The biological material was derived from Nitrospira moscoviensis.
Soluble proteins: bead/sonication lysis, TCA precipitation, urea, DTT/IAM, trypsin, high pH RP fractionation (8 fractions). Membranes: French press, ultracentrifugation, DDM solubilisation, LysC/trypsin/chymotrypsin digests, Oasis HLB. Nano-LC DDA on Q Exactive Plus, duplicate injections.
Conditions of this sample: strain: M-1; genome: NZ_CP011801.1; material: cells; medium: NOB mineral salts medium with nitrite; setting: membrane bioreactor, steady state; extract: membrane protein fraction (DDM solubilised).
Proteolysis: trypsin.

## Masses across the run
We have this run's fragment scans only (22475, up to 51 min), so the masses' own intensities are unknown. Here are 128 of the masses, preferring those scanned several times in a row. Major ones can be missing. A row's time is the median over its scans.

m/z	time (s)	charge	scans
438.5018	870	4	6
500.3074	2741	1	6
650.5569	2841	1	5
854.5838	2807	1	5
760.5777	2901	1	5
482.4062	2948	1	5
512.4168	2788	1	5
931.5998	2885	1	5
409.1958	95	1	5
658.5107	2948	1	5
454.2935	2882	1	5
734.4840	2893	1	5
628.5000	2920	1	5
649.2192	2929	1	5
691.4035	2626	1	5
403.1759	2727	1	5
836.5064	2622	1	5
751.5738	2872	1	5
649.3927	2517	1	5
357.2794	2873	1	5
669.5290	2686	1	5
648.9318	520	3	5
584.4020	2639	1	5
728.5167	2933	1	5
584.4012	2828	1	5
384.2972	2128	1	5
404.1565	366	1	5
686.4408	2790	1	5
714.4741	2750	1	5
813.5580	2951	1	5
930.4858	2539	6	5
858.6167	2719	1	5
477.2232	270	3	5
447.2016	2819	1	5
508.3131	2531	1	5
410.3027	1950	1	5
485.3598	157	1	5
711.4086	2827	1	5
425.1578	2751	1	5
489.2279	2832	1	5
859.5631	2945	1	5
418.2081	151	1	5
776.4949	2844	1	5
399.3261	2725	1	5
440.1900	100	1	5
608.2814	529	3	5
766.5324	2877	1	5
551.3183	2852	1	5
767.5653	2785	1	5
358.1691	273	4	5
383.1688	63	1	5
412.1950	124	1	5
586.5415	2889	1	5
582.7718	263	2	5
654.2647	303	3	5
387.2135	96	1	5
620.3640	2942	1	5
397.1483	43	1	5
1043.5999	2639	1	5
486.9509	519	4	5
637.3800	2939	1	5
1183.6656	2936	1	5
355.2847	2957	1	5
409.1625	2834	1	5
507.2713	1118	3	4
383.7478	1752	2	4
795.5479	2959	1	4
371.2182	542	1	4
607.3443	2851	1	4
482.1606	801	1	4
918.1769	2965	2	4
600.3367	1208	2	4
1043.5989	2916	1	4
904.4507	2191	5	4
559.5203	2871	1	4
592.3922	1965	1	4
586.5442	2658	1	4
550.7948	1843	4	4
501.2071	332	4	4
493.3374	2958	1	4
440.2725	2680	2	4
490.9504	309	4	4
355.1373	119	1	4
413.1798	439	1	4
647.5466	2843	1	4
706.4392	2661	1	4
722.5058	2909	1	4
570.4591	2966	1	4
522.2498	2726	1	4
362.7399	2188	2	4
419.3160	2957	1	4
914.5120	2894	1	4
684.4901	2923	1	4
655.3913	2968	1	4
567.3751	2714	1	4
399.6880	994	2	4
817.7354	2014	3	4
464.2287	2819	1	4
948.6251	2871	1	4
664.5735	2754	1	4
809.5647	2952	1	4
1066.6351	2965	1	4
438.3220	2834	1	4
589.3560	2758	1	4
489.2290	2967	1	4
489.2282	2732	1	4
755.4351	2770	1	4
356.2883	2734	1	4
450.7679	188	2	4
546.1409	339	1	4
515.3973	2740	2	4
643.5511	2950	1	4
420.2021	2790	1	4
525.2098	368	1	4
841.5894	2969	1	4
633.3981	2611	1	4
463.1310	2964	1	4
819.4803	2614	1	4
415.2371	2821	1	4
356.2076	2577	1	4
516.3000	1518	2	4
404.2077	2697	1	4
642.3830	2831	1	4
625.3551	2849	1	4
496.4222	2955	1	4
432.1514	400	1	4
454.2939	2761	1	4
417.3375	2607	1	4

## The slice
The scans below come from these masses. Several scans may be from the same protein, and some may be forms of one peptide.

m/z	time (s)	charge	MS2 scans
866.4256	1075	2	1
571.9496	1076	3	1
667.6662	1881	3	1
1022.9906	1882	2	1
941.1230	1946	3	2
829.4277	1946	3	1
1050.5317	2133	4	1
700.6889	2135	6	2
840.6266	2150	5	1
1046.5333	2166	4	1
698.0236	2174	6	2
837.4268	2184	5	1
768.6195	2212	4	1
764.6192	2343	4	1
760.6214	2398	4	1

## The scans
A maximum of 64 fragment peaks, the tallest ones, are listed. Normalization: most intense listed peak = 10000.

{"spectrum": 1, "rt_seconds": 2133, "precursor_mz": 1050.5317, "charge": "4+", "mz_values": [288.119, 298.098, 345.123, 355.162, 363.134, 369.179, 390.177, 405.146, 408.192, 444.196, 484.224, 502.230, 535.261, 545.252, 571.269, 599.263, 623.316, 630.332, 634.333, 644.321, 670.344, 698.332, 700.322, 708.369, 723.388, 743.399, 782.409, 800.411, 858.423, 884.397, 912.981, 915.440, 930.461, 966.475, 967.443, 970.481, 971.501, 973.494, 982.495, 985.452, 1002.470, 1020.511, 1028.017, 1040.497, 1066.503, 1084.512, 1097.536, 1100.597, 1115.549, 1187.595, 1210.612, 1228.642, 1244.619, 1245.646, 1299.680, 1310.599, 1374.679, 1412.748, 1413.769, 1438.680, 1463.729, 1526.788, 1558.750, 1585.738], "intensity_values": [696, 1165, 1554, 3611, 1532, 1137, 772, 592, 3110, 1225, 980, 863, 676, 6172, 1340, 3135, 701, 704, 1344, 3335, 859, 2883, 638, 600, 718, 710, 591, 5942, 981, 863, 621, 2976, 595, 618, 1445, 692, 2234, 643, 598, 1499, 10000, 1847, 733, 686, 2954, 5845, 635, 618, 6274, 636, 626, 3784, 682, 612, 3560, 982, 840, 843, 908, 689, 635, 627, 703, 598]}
Peptide matches: {"M(+15.99)NTVHVGETVPEQFKLDLKAEQEM(+15.99)LALLSDGVVHC(+57.02)TK": "very high"}
Source protein: Bacterioferritin (bfrB, A0A0K2G8K8)
Assigned peaks:
mz,ion
1002.470,y9
1115.549,y10
545.252,y4
800.411,y7
1084.512,b10
1228.642,y11
355.162,int(PEQ)
1299.680,y12
644.321,y5
599.263,b5
408.192,y3
915.440,y8
1066.503,b10-H2O
698.332,b6
1020.511,b10-CH4SO
345.123,b3-H2O
363.134,b3
985.452,b9
967.443,b9-H2O
634.333,b6-CH4SO
571.269,a5
444.196,b4-H2O
298.098,int(HC(+57.02))
369.179,b7-H2O++
1310.599,b12
484.224,b9-H2O++
502.230,int(PEQF)
884.397,b8
1374.679,b13-CH4SO
1028.017,b18++
288.119,int(GET)
1438.680,b13
535.261,b5-CH4SO
1097.536,y10-H2O
1585.738,b14
405.146,int(QEM(+15.99))
782.409,y7-H2O

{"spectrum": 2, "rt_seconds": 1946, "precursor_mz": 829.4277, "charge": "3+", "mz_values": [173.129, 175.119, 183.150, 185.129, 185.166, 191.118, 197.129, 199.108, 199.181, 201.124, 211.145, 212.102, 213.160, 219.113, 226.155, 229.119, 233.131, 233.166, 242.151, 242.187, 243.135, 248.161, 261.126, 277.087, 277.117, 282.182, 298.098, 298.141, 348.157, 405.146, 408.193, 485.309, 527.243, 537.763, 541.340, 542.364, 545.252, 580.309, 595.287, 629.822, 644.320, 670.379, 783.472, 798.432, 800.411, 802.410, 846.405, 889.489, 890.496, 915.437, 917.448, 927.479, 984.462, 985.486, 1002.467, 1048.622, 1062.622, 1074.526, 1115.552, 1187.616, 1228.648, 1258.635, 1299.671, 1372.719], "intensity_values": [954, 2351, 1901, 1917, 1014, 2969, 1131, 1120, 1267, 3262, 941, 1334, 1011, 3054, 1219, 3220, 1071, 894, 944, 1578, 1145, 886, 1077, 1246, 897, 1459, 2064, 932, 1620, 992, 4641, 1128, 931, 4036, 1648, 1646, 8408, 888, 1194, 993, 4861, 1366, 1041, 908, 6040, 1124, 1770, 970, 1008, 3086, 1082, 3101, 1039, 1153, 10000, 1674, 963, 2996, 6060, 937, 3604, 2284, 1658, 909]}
Against scan 1, this peptide measures about 1712.84 Da lighter. Shared peaks include scan 1's y4, y5, y7, y8, y9, y10, y11 and y12.
Peptide matches: {"LDLKAEQEM(+15.99)LALLSDGVVHC(+57.02)TK": "very high"}
Source protein: Bacterioferritin (bfrB, A0A0K2G8K8)
Assigned peaks:
mz,ion
1002.467,y9
545.252,y4
1115.552,y10
800.411,y7
644.320,y5
408.193,y3
537.763,b9++
1228.648,y11
201.124,a2
229.119,b2
927.479,b8
915.437,y8
1074.526,b9
1258.635,b11
298.098,int(HC(+57.02))
185.129,int(LA)
1299.671,y12
541.340,b5
242.187,int(LK)
670.379,b6
277.087,int(EM(+15.99))
261.126,int(M(+15.99)L)
233.131,int(M(+15.99)L-CO)
984.462,y9-H2O
629.822,b11++
405.146,int(QEM(+15.99))
527.243,y4-H2O
798.432,b7
248.161,y2

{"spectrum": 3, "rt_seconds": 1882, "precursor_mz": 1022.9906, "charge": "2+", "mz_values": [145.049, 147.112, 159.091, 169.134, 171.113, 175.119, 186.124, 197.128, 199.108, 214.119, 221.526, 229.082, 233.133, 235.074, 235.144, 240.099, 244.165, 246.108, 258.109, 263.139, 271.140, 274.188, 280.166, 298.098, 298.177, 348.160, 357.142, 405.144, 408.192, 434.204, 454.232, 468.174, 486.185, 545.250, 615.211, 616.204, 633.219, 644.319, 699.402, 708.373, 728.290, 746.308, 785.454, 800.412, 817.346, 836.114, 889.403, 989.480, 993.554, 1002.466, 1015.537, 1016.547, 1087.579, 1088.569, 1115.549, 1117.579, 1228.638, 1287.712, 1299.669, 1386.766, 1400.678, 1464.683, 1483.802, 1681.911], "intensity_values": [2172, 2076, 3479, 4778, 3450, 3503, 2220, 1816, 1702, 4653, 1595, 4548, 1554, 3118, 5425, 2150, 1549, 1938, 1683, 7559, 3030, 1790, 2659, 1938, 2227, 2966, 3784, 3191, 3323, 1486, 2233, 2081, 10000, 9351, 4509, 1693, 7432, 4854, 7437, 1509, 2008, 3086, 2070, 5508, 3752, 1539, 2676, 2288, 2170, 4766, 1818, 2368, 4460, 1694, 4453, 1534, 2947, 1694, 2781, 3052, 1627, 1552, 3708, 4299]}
Compared with scan 2, this peptide measures about 441.29 Da lighter. Shared peaks include that scan's y3, y4, y5, y7, y9, y10, y11 and y12. Shifted by that mass: that scan's b6 to 229.082 (b2 here), b7 to 357.142 (b3 here), b8 to 486.185 (b4 here), b9 to 633.219 (b5 here), b11 to 817.346 (b7 here).
Peptide matches: {"(+27.99)-AEQEM(+15.99)LALLSDGVVHC(+57.02)TK": "high"}
Source protein: Bacterioferritin (bfrB, A0A0K2G8K8)
Assigned peaks:
mz,ion
486.185,b4
545.250,y4
633.219,b5
800.412,y7
644.319,y5
1002.466,y9
229.082,b2
615.211,b5-H2O
1115.549,y10
357.142,b3
817.346,b7
408.192,y3
405.144,int(QEM(+15.99))
746.308,b6
1228.638,y11
1299.669,y12
240.099,int(EQ-H2O)
468.174,b4-H2O
147.112,y1
728.290,b6-H2O
298.098,int(HC(+57.02))
258.109,int(EQ)

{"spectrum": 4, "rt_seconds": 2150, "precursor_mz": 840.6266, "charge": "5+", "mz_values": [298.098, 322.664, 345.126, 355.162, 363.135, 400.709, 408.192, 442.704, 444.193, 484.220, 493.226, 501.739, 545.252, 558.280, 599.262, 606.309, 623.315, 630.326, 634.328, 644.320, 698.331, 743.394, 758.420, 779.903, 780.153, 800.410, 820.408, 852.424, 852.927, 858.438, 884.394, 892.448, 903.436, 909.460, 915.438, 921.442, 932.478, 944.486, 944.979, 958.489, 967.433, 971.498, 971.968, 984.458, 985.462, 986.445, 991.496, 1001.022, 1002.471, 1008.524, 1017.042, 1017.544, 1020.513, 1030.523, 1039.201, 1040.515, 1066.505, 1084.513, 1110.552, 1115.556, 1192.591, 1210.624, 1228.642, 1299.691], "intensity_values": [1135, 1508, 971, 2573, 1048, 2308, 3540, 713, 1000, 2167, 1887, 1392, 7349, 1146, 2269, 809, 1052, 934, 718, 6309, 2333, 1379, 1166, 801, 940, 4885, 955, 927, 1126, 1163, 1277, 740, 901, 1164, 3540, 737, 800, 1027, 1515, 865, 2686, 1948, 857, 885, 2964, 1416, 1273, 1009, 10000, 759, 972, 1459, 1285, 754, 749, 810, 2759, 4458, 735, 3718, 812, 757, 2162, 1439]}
The same neutral mass as scan 1, at another charge and at about the same time. Recurring here: that scan's y3, y4, y5, y7, y8, y9, y10 and y11.
Peptide matches: {"M(+15.99)NTVHVGETVPEQFKLDLKAEQEM(+15.99)LALLSDGVVHC(+57.02)TK": "high"}
Source protein: Bacterioferritin (bfrB, A0A0K2G8K8)
Assigned peaks:
mz,ion
1002.471,y9
545.252,y4
644.320,y5
800.410,y7
1084.513,b10
1115.556,y10
408.192,y3
915.438,y8
1066.505,b10-H2O
967.433,b9-H2O
355.162,int(PEQ)
698.331,b6
400.709,y7++
599.262,b5
484.220,b9-H2O++
1228.642,y11
493.226,b9++
322.664,y5++
501.739,y9++
743.394,y6
1020.513,b10-CH4SO
884.394,b8
558.280,y10++
298.098,int(HC(+57.02))
363.135,b3
444.193,b4-H2O
345.126,b3-H2O
630.326,int(PEQFK)
984.458,y9-H2O
606.309,y16+++
1210.624,y11-H2O
1039.201,y27+++
921.442,b9-CH4SO
634.328,b6-CH4SO
442.704,b8++

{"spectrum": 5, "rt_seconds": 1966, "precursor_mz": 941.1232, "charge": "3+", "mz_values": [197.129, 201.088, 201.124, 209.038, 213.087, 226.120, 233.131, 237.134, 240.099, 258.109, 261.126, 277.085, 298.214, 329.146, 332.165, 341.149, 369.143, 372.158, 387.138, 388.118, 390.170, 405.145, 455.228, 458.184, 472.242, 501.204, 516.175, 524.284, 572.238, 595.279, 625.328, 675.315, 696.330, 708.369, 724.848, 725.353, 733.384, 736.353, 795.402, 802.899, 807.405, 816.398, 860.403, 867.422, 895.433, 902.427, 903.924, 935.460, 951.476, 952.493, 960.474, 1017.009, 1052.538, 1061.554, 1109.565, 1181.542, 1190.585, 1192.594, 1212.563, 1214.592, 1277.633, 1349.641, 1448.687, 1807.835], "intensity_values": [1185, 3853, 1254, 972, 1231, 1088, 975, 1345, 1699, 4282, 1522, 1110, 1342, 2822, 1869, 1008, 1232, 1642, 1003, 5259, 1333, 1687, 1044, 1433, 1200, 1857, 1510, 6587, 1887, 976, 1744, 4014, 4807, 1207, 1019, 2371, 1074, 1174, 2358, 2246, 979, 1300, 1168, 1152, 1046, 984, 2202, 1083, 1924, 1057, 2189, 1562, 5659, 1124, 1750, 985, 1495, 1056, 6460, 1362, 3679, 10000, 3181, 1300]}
Peptide matches: {"AEQEM(+15.99)LALLSDGVVHC(+57.02)TK(+27.99)VGDFTTR": "moderate", "AEQEM(+15.99)LALLSDGVVHC(+57.02)T(+27.99)KVGDFTTR": "very low"}
Source protein: Bacterioferritin (bfrB, A0A0K2G8K8)
Assigned peaks for the first candidate:
mz,ion
1349.641,y11
524.284,y4
1212.563,y10
1052.538,y9
696.330,y6
258.109,int(EQ)
675.315,y11++
201.088,b2
1448.687,y12
329.146,b3
795.402,y7
802.899,y14++
903.924,y16++
960.474,y17++
951.476,y8
332.165,int(M(+15.99)LA)
240.099,int(EQ-H2O)
405.145,int(QEM(+15.99))
372.158,int(EM(+15.99)L-H2O)
1017.009,y18++
261.126,int(M(+15.99)L)
458.184,b4
237.134,int(VH)
298.214,int(LAL)
390.170,int(EM(+15.99)L)
201.124,int(LS)
860.403,y15++
277.085,int(EM(+15.99))
935.460,p-NH3+++
724.848,y12++
902.427,b8
233.131,int(M(+15.99)L-CO)

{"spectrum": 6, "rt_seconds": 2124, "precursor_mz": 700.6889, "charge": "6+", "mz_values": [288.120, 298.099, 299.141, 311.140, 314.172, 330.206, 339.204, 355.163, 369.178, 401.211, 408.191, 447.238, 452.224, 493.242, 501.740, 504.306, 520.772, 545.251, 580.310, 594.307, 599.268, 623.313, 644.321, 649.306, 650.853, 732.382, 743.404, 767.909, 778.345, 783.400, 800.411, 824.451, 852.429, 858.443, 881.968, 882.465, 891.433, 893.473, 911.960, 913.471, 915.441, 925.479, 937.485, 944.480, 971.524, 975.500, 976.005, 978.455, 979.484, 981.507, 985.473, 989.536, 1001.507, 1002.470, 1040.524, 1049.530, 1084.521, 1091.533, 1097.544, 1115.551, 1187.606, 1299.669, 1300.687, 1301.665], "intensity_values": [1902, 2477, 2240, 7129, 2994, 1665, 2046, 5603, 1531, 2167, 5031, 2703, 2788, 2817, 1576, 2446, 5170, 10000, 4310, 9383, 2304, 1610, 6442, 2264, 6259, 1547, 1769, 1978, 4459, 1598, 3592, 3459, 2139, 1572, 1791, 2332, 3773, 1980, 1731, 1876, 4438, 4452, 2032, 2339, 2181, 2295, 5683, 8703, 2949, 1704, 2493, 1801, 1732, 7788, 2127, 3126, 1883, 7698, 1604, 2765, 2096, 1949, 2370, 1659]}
The same neutral mass as scan 4, in a different charge state and at about the same time. The peaks in common include scan 4's y3, y4, y5, y7, y8, y9, y9++ and y10.
Peptide matches: {"M(+15.99)NTVHVGETVPEQFKLDLKAEQEM(+15.99)LALLSDGVVHC(+57.02)TK": "high"}
Source protein: Bacterioferritin (bfrB, A0A0K2G8K8)
Assigned peaks:
mz,ion
545.251,y4
1002.470,y9
644.321,y5
355.163,int(PEQ)
408.191,y3
915.441,y8
800.411,y7
452.224,int(NTVH)
1115.551,y10
599.268,b5
649.306,y17+++
1299.669,y12
288.120,int(GET)
1084.521,b10
1097.544,y10-H2O
501.740,y9++
369.178,b7-H2O++

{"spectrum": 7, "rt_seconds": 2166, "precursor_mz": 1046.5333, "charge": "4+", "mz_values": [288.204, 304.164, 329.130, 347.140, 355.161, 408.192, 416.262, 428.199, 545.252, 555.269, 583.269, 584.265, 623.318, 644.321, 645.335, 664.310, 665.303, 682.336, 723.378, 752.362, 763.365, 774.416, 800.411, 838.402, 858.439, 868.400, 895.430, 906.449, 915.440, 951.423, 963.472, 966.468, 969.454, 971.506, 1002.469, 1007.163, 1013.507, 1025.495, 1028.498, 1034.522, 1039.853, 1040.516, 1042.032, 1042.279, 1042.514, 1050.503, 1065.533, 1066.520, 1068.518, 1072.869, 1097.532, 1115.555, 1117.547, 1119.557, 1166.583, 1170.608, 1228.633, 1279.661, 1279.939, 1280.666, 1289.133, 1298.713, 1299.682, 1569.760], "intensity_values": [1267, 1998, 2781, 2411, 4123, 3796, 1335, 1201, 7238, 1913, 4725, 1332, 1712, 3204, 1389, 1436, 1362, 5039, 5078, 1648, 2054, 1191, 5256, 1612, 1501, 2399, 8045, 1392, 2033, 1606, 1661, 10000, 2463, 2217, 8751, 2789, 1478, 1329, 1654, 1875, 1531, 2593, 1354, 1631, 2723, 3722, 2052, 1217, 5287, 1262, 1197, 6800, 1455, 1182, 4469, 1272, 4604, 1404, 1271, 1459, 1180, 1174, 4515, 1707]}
Against scan 6, this peptide measures about 15.99 Da lighter. Recurring here: scan 6's y3, y4, y5, y7, y8, y9, y10 and y12. Moved by the same mass: that scan's b5 to 583.269, b10 to 1068.518.
Peptide matches: {"MNTVHVGETVPEQFKLDLKAEQEM(+15.99)LALLSDGVVHC(+57.02)TK": "high"}
Source protein: Bacterioferritin (bfrB, A0A0K2G8K8)
Assigned peaks:
mz,ion
1002.469,y9
545.252,y4
1115.555,y10
1068.518,b10
800.411,y7
682.336,b6
583.269,b5
1228.633,y11
1299.682,y12
355.161,int(PEQ)
408.192,y3
1050.503,b10-H2O
644.321,y5
329.130,b3-H2O
969.454,b9
347.140,b3
868.400,b8
915.440,y8
555.269,a5
963.472,b17++
1042.279,p-NH3++++
1279.661,y34+++
665.303,b6-NH3
1042.032,p-H2O++++
428.199,b4-H2O
1097.532,y10-H2O

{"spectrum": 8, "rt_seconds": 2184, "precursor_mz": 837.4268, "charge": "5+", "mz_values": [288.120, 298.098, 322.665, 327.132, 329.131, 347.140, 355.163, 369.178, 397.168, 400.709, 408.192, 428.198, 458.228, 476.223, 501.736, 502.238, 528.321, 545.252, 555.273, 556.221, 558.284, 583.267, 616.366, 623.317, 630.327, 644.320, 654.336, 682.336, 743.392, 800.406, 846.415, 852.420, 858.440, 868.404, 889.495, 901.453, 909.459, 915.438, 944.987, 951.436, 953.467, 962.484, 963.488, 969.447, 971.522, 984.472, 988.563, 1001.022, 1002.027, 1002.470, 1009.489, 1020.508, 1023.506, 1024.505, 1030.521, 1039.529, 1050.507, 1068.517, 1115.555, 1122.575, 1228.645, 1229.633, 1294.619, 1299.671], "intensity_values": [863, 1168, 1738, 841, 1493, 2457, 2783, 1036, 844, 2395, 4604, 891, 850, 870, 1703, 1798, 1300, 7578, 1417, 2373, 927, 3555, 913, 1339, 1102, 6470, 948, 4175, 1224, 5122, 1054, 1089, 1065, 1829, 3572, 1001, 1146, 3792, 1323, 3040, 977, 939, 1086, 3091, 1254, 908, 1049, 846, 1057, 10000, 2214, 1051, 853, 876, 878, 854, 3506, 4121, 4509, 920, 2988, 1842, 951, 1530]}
Same neutral mass as scan 7, at another charge and at about the same time. Shared peaks include scan 7's y4, y5, y7, y8, y9, y10, y11 and y12.
Peptide matches: {"MNTVHVGETVPEQFKLDLKAEQEM(+15.99)LALLSDGVVHC(+57.02)TK": "very high"}
Source protein: Bacterioferritin (bfrB, A0A0K2G8K8)
Assigned peaks:
mz,ion
1002.470,y9
545.252,y4
644.320,y5
800.406,y7
408.192,y3
1115.555,y10
682.336,b6
1068.517,b10
915.438,y8
583.267,b5
1050.507,b10-H2O
969.447,b9
951.436,b9-H2O
1228.645,y11
355.163,int(PEQ)
347.140,b3
400.709,y7++
868.404,b8
502.238,y9++ iso1
322.665,y5++
501.736,y9++
1299.671,y12
329.131,b3-H2O
555.273,a5
743.392,y6
298.098,int(HC(+57.02))
630.327,int(PEQFK)
963.488,b17++
1294.619,b12
558.284,y10++
984.472,y9-H2O
428.198,b4-H2O
476.223,b9-H2O++
288.120,int(GET)
458.228,y8++
397.168,int(VHC(+57.02))

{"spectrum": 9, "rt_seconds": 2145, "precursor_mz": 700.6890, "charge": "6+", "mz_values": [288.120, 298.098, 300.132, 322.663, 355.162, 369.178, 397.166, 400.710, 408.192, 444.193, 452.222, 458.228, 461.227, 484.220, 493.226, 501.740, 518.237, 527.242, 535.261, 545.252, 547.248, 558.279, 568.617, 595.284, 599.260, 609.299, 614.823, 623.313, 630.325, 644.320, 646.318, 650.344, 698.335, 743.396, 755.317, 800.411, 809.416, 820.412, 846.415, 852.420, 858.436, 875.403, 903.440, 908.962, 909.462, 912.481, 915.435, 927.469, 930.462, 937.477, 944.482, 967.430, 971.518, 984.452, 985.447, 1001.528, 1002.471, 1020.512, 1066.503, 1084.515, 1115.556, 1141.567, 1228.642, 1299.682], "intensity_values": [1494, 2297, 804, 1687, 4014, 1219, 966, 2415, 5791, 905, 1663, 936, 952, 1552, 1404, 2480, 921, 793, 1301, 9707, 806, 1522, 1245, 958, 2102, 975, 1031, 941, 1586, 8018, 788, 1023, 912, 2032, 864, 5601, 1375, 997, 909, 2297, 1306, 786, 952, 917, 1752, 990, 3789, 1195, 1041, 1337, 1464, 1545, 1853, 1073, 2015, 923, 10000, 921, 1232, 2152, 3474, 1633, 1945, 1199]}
The same precursor as scan 6 and at about the same time. Recurring here: scan 6's y4, y5, y7, y8, y9, y9++, y10 and y12.
Peptide matches: {"M(+15.99)NTVHVGETVPEQFKLDLKAEQEM(+15.99)LALLSDGVVHC(+57.02)TK": "high"}
Source protein: Bacterioferritin (bfrB, A0A0K2G8K8)
Assigned peaks:
mz,ion
1002.471,y9
545.252,y4
644.320,y5
408.192,y3
800.411,y7
355.162,int(PEQ)
915.435,y8
1115.556,y10
501.740,y9++
400.710,y7++
298.098,int(HC(+57.02))
1084.515,b10
599.260,b5
743.396,y6
985.447,b9
1228.642,y11
909.462,y16++ iso1
322.663,y5++
630.325,int(PEQFK)
484.220,b9-H2O++
967.430,b9-H2O
558.279,y10++
288.120,int(GET)
493.226,b9++
535.261,b5-CH4SO
1066.503,b10-H2O
369.178,b7-H2O++
1299.682,y12
984.452,y9-H2O
614.823,y11++
650.344,y12++
397.166,int(VHC(+57.02))
458.228,y8++
1020.512,b10-CH4SO
908.962,y16++
698.335,b6
444.193,b4-H2O
300.132,b5++
527.242,y4-H2O

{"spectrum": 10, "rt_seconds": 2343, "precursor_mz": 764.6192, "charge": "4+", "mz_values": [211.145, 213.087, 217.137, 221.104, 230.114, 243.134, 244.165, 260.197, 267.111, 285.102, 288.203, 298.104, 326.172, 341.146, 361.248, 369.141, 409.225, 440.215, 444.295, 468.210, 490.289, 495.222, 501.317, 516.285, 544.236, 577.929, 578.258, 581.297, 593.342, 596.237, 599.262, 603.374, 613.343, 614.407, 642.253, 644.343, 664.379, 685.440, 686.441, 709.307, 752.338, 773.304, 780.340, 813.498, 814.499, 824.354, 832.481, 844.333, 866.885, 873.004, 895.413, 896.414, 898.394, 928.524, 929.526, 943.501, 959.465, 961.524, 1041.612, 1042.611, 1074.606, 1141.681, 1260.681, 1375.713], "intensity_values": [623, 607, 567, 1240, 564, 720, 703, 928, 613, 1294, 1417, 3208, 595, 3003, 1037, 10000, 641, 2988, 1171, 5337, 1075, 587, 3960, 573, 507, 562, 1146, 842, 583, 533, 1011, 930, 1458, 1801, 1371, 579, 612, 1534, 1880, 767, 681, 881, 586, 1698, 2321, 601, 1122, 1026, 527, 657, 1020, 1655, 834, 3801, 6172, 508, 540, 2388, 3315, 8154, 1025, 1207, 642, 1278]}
Peptide matches: {"HM(+15.99)LEDMAKDVDEHIDWIETQLETIK": "very high"}
Source protein: Bacterioferritin (bfrB, A0A0K2G8K8)
Assigned peaks:
mz,ion
961.524,y8
642.253,b5
285.102,b2
1375.713,y11
221.104,b2-CH4SO
578.258,b5-CH4SO
832.481,y7
490.289,y4
361.248,y3
844.333,b7
1074.606,y9
599.262,b15+++
603.374,y5
260.197,y2
773.304,b6
898.394,b15++
1260.681,y10
780.340,b7-CH4SO
943.501,y8-H2O
544.236,b9++

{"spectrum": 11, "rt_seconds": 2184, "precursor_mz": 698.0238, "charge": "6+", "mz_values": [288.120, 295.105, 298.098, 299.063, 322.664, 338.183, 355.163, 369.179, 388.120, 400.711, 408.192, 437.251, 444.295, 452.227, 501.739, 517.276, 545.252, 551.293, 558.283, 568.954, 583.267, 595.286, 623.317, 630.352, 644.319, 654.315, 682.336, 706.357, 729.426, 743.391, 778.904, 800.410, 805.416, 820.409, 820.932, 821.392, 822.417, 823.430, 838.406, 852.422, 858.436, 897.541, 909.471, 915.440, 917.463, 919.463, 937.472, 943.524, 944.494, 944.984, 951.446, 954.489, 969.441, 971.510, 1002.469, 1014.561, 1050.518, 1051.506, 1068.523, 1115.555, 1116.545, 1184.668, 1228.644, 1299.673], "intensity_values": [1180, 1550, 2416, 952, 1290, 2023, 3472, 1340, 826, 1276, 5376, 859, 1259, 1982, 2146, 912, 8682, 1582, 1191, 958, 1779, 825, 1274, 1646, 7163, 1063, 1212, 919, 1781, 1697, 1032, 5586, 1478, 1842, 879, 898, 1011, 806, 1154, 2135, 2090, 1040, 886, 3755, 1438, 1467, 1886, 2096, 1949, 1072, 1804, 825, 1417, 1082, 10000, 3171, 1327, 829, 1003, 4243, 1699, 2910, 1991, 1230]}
Same neutral mass as scan 8, in a different charge state and at about the same time. Shared peaks include that scan's y7++, y8, y9, y9++, y10, y10++, y11 and y12.
Peptide matches: {"MNTVHVGETVPEQFKLDLKAEQEM(+15.99)LALLSDGVVHC(+57.02)TK": "high"}
Source protein: Bacterioferritin (bfrB, A0A0K2G8K8)
Assigned peaks:
mz,ion
1002.469,y9
545.252,y4
644.319,y5
800.410,y7
408.192,y3
1115.555,y10
915.440,y8
355.163,int(PEQ)
298.098,int(HC(+57.02))
501.739,y9++
338.183,int(TVH)
1228.644,y11
452.227,int(NTVH)
951.446,b9-H2O
583.267,b5
743.391,y6
969.441,b9
322.664,y5++
400.711,y7++
1299.673,y12
682.336,b6
558.283,y10++
288.120,int(GET)
1068.523,b10
437.251,int(TVHV)

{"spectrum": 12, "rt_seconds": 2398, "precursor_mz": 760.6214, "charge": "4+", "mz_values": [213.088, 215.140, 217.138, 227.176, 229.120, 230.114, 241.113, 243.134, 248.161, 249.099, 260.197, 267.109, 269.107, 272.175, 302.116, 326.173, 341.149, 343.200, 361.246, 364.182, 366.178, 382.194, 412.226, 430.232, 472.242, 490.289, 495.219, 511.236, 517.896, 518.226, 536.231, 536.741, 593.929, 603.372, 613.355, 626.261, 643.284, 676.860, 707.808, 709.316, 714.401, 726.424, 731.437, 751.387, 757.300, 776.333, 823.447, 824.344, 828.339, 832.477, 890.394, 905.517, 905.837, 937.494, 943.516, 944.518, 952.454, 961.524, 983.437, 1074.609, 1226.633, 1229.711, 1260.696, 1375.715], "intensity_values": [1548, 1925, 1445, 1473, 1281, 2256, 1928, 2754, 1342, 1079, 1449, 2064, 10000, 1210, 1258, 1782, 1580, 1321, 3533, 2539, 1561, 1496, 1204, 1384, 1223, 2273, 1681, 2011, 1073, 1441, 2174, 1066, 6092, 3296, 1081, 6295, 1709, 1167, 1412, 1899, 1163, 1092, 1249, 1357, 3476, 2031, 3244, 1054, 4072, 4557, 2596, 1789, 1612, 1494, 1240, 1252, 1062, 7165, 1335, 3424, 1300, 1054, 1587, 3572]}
Compared with scan 10, the neutral mass is about 15.99 Da lighter. Recurring here: that scan's y3, y4, y5, y7, y8, y9, y10 and y11. Moved by the same mass, divided by the ion's charge: scan 10's b2 to 269.107, b5 to 626.261, b6 to 757.300, b7 to 828.339, b9++ to 536.231.
Peptide matches: {"HMLEDMAKDVDEHIDWIETQLETIK": "very high"}
Source protein: Bacterioferritin (bfrB, A0A0K2G8K8)
Assigned peaks:
mz,ion
269.107,b2
961.524,y8
626.261,b5
593.929,b15+++
832.477,y7
828.339,b7
1375.715,y11
361.246,y3
757.300,b6
1074.609,y9
603.372,y5
243.134,int(LE)
890.394,b15++
364.182,b3-H2O
490.289,y4
230.114,int(TQ)
536.231,b9++
267.109,int(EH)
776.333,b13++
511.236,b4
241.113,a2
215.140,int(TI)
643.284,b11++
495.219,int(DEHI)
1260.696,y10
366.178,int(HID)
382.194,b3
260.197,y2
518.226,b13+++ iso1
707.808,b12++
983.437,b16++
343.200,int(KDV)
229.120,int(ID)
302.116,int(DW)
944.518,y8-H2O iso1
731.437,y6
943.516,y8-H2O
472.242,int(IETQ)
714.401,y6-NH3
249.099,int(EH-H2O)
517.896,b13+++

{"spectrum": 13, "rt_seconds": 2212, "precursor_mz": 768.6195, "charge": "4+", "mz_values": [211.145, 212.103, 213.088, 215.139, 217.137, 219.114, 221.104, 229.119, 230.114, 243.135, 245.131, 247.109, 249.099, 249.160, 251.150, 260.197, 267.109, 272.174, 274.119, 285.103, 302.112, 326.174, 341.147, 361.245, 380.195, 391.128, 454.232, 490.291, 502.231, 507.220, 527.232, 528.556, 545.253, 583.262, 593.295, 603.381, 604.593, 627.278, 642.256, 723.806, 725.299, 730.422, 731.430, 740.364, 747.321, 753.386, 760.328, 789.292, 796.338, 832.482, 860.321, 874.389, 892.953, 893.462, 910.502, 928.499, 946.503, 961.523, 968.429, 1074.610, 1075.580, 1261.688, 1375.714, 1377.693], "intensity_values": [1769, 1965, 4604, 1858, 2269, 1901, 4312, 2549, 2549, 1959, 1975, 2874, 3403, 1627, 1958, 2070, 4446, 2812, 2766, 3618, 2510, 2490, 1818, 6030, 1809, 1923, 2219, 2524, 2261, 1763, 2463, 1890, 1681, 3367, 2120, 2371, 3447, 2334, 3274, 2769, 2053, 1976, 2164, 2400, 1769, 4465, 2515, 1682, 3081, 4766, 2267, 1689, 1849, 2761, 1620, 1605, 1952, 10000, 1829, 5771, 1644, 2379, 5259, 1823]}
Relative to scan 10, this peptide measures about 16.00 Da heavier. Recurring here: that scan's y2, y3, y4, y5, y7, y8, y9 and y11. Shifted by that mass, divided by the ion's charge: that scan's b6 to 789.292, b7 to 860.321, b15+++ to 604.593.
Peptide matches: {"HM(+15.99)LEDM(+15.99)AKDVDEHIDWIETQLETIK": "very high"}
Source protein: Bacterioferritin (bfrB, A0A0K2G8K8)
Assigned peaks:
mz,ion
961.523,y8
361.245,y3
1074.610,y9
1375.714,y11
832.482,y7
221.104,b2-CH4SO
285.103,b2
604.593,b15+++
642.256,b5
723.806,b12++
490.291,y4
527.232,b4
603.381,y5
860.321,b7
731.430,y6
260.197,y2
725.299,b6-CH4SO
528.556,b13+++
380.195,int(EHI)
747.321,b18+++
789.292,b6

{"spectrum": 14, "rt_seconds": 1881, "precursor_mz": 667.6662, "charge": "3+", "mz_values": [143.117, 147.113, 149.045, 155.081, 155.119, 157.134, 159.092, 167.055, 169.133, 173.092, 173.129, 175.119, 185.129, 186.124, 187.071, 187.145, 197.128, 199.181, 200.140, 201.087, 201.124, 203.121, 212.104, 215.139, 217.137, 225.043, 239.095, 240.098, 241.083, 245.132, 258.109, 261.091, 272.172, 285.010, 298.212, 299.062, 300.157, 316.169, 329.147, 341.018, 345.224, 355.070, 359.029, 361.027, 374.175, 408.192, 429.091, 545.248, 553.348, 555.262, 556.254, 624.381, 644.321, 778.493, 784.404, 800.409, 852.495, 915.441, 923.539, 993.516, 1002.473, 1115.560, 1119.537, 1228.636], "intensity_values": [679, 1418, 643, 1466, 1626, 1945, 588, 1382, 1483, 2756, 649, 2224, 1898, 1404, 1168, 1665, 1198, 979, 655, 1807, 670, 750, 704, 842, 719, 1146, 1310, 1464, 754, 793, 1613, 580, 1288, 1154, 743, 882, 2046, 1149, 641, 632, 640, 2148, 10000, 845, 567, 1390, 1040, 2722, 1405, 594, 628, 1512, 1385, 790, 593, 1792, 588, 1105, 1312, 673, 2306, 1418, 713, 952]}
Relative to scan 3, this peptide measures about 43.99 Da lighter. The peaks in common include scan 3's y1, y3, y4, y5, y7, y9, y10 and y11.
Peptide matches: {"AEQEMLALLSDGVVHC(+57.02)TK": "very high"}
Source protein: Bacterioferritin (bfrB, A0A0K2G8K8)
Assigned peaks:
mz,ion
173.092,a2
545.248,y4
1002.473,y9
201.087,b2
800.409,y7
147.113,y1
1115.560,y10
408.192,y3
644.321,y5
316.169,int(MLA)
915.441,y8
1228.636,y11
298.212,int(LAL)
329.147,b3
374.175,int(EML)

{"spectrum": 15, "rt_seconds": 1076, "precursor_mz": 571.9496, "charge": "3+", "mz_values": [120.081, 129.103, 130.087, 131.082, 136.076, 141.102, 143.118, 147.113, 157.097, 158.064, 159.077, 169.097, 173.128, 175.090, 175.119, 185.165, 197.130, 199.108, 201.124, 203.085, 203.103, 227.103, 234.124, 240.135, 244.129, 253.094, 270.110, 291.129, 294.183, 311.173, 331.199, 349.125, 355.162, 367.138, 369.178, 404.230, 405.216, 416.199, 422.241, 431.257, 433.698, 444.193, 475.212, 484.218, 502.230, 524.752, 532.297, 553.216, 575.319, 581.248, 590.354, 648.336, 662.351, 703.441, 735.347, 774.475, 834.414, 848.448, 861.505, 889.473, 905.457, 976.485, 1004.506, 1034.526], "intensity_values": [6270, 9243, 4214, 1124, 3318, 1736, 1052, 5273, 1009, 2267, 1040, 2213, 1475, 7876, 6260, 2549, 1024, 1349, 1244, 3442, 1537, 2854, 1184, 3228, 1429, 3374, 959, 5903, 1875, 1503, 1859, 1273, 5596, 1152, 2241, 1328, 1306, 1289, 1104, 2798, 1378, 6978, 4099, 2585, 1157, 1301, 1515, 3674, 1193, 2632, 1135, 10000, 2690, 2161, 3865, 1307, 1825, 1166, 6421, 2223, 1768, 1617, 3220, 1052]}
Peptide matches: {"M(+15.99)NT(-18.01)VHVGETVPEQFK": "moderate"}
Source protein: Bacterioferritin (bfrB, A0A0K2G8K8), if the peptide is right
Assigned peaks:
mz,ion
648.336,y5
129.103,y1-H2O
444.193,b4
120.081,imm(F)
291.129,b5++
355.162,int(PEQ)
147.113,y1
130.087,y1-NH3
475.212,b9-H2O++
581.248,b5
484.218,b9++
369.178,b7++
294.183,y2
433.698,b8++
404.230,y3-H2O
405.216,y3-NH3
524.752,b10-H2O++
416.199,a4
848.448,y7
502.230,int(PEQF)
422.241,y3
1034.526,y9

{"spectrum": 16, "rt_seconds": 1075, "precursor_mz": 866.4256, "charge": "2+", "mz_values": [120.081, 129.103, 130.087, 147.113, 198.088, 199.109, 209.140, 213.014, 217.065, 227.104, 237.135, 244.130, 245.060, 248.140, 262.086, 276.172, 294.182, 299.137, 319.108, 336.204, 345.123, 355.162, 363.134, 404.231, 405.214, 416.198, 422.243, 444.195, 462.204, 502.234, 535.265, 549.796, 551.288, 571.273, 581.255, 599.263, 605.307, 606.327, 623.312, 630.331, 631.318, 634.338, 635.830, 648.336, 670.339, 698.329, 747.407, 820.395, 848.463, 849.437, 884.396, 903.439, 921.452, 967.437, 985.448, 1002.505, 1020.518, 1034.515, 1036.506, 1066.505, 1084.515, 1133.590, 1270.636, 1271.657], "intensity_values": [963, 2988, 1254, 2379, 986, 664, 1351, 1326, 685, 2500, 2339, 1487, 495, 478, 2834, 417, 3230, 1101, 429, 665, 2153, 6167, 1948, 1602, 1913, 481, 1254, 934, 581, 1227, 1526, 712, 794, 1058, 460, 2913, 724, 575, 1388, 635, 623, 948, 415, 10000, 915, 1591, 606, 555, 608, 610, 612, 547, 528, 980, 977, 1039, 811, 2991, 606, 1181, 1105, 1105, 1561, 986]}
Relative to scan 9, the neutral mass is about 2467.25 Da lighter. Shared peaks include that scan's b5, b6, b9 and b10.
Peptide matches: {"M(+15.99)NTVHVGETVPEQFK": "very high"}
Source protein: Bacterioferritin (bfrB, A0A0K2G8K8)
Assigned peaks:
mz,ion
648.336,y5
355.162,int(PEQ)
294.182,y2
1034.515,y9
129.103,y1-H2O
599.263,b5
262.086,b2
227.104,int(PE)
147.113,y1
237.135,int(VH)
345.123,b3-H2O
363.134,b3
405.214,y3-NH3
404.231,y3-H2O
698.329,b6
1270.636,y11
535.265,b5-CH4SO
209.140,int(VH-CO)
130.087,y1-NH3
422.243,y3
502.234,int(PEQF)
1066.505,b10-H2O
1084.515,b10
1133.590,y10
299.137,b3-CH4SO
198.088,b2-CH4SO
967.437,b9-H2O
985.448,b9
120.081,imm(F)
444.195,b4-H2O
670.339,a6
1020.518,b10-CH4SO
551.288,y4
336.204,int(VHV)
199.109,int(PE-CO)
630.331,y5-H2O
631.318,y5-NH3
884.396,b8
848.463,y7
747.407,y6
462.204,b4
820.395,b8-CH4SO
921.452,b9-CH4SO
245.060,b2-NH3
581.255,b5-H2O
276.172,y2-H2O
635.830,y11++

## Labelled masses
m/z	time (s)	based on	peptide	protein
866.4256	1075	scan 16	M(+15.99)NTVHVGETVPEQFK	bfrB
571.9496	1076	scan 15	M(+15.99)NT(-18.01)VHVGETVPEQFK (uncertain)	bfrB, if the peptide is right
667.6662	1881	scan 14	AEQEMLALLSDGVVHC(+57.02)TK	bfrB
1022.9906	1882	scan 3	(+27.99)-AEQEM(+15.99)LALLSDGVVHC(+57.02)TK	bfrB
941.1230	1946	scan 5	AEQEM(+15.99)LALLSDGVVHC(+57.02)TK(+27.99)VGDFTTR (site uncertain)	bfrB
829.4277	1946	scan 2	LDLKAEQEM(+15.99)LALLSDGVVHC(+57.02)TK	bfrB
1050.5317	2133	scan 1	M(+15.99)NTVHVGETVPEQFKLDLKAEQEM(+15.99)LALLSDGVVHC(+57.02)TK	bfrB
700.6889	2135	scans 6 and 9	M(+15.99)NTVHVGETVPEQFKLDLKAEQEM(+15.99)LALLSDGVVHC(+57.02)TK	bfrB
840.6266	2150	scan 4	M(+15.99)NTVHVGETVPEQFKLDLKAEQEM(+15.99)LALLSDGVVHC(+57.02)TK	bfrB
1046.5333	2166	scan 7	MNTVHVGETVPEQFKLDLKAEQEM(+15.99)LALLSDGVVHC(+57.02)TK	bfrB
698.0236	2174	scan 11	MNTVHVGETVPEQFKLDLKAEQEM(+15.99)LALLSDGVVHC(+57.02)TK	bfrB
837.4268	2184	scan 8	MNTVHVGETVPEQFKLDLKAEQEM(+15.99)LALLSDGVVHC(+57.02)TK	bfrB
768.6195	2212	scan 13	HM(+15.99)LEDM(+15.99)AKDVDEHIDWIETQLETIK	bfrB
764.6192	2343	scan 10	HM(+15.99)LEDMAKDVDEHIDWIETQLETIK	bfrB
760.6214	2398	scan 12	HMLEDMAKDVDEHIDWIETQLETIK	bfrB

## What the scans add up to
- Scans 1, 2, 3, 4, 5, 6, 7, 8, 9, 10, 11, 12, 13, 14 and 16: 6 peptides of Bacterioferritin (bfrB, A0A0K2G8K8). These scans cover residues 74-142 of its 158 residues. Scan 15 may belong here too.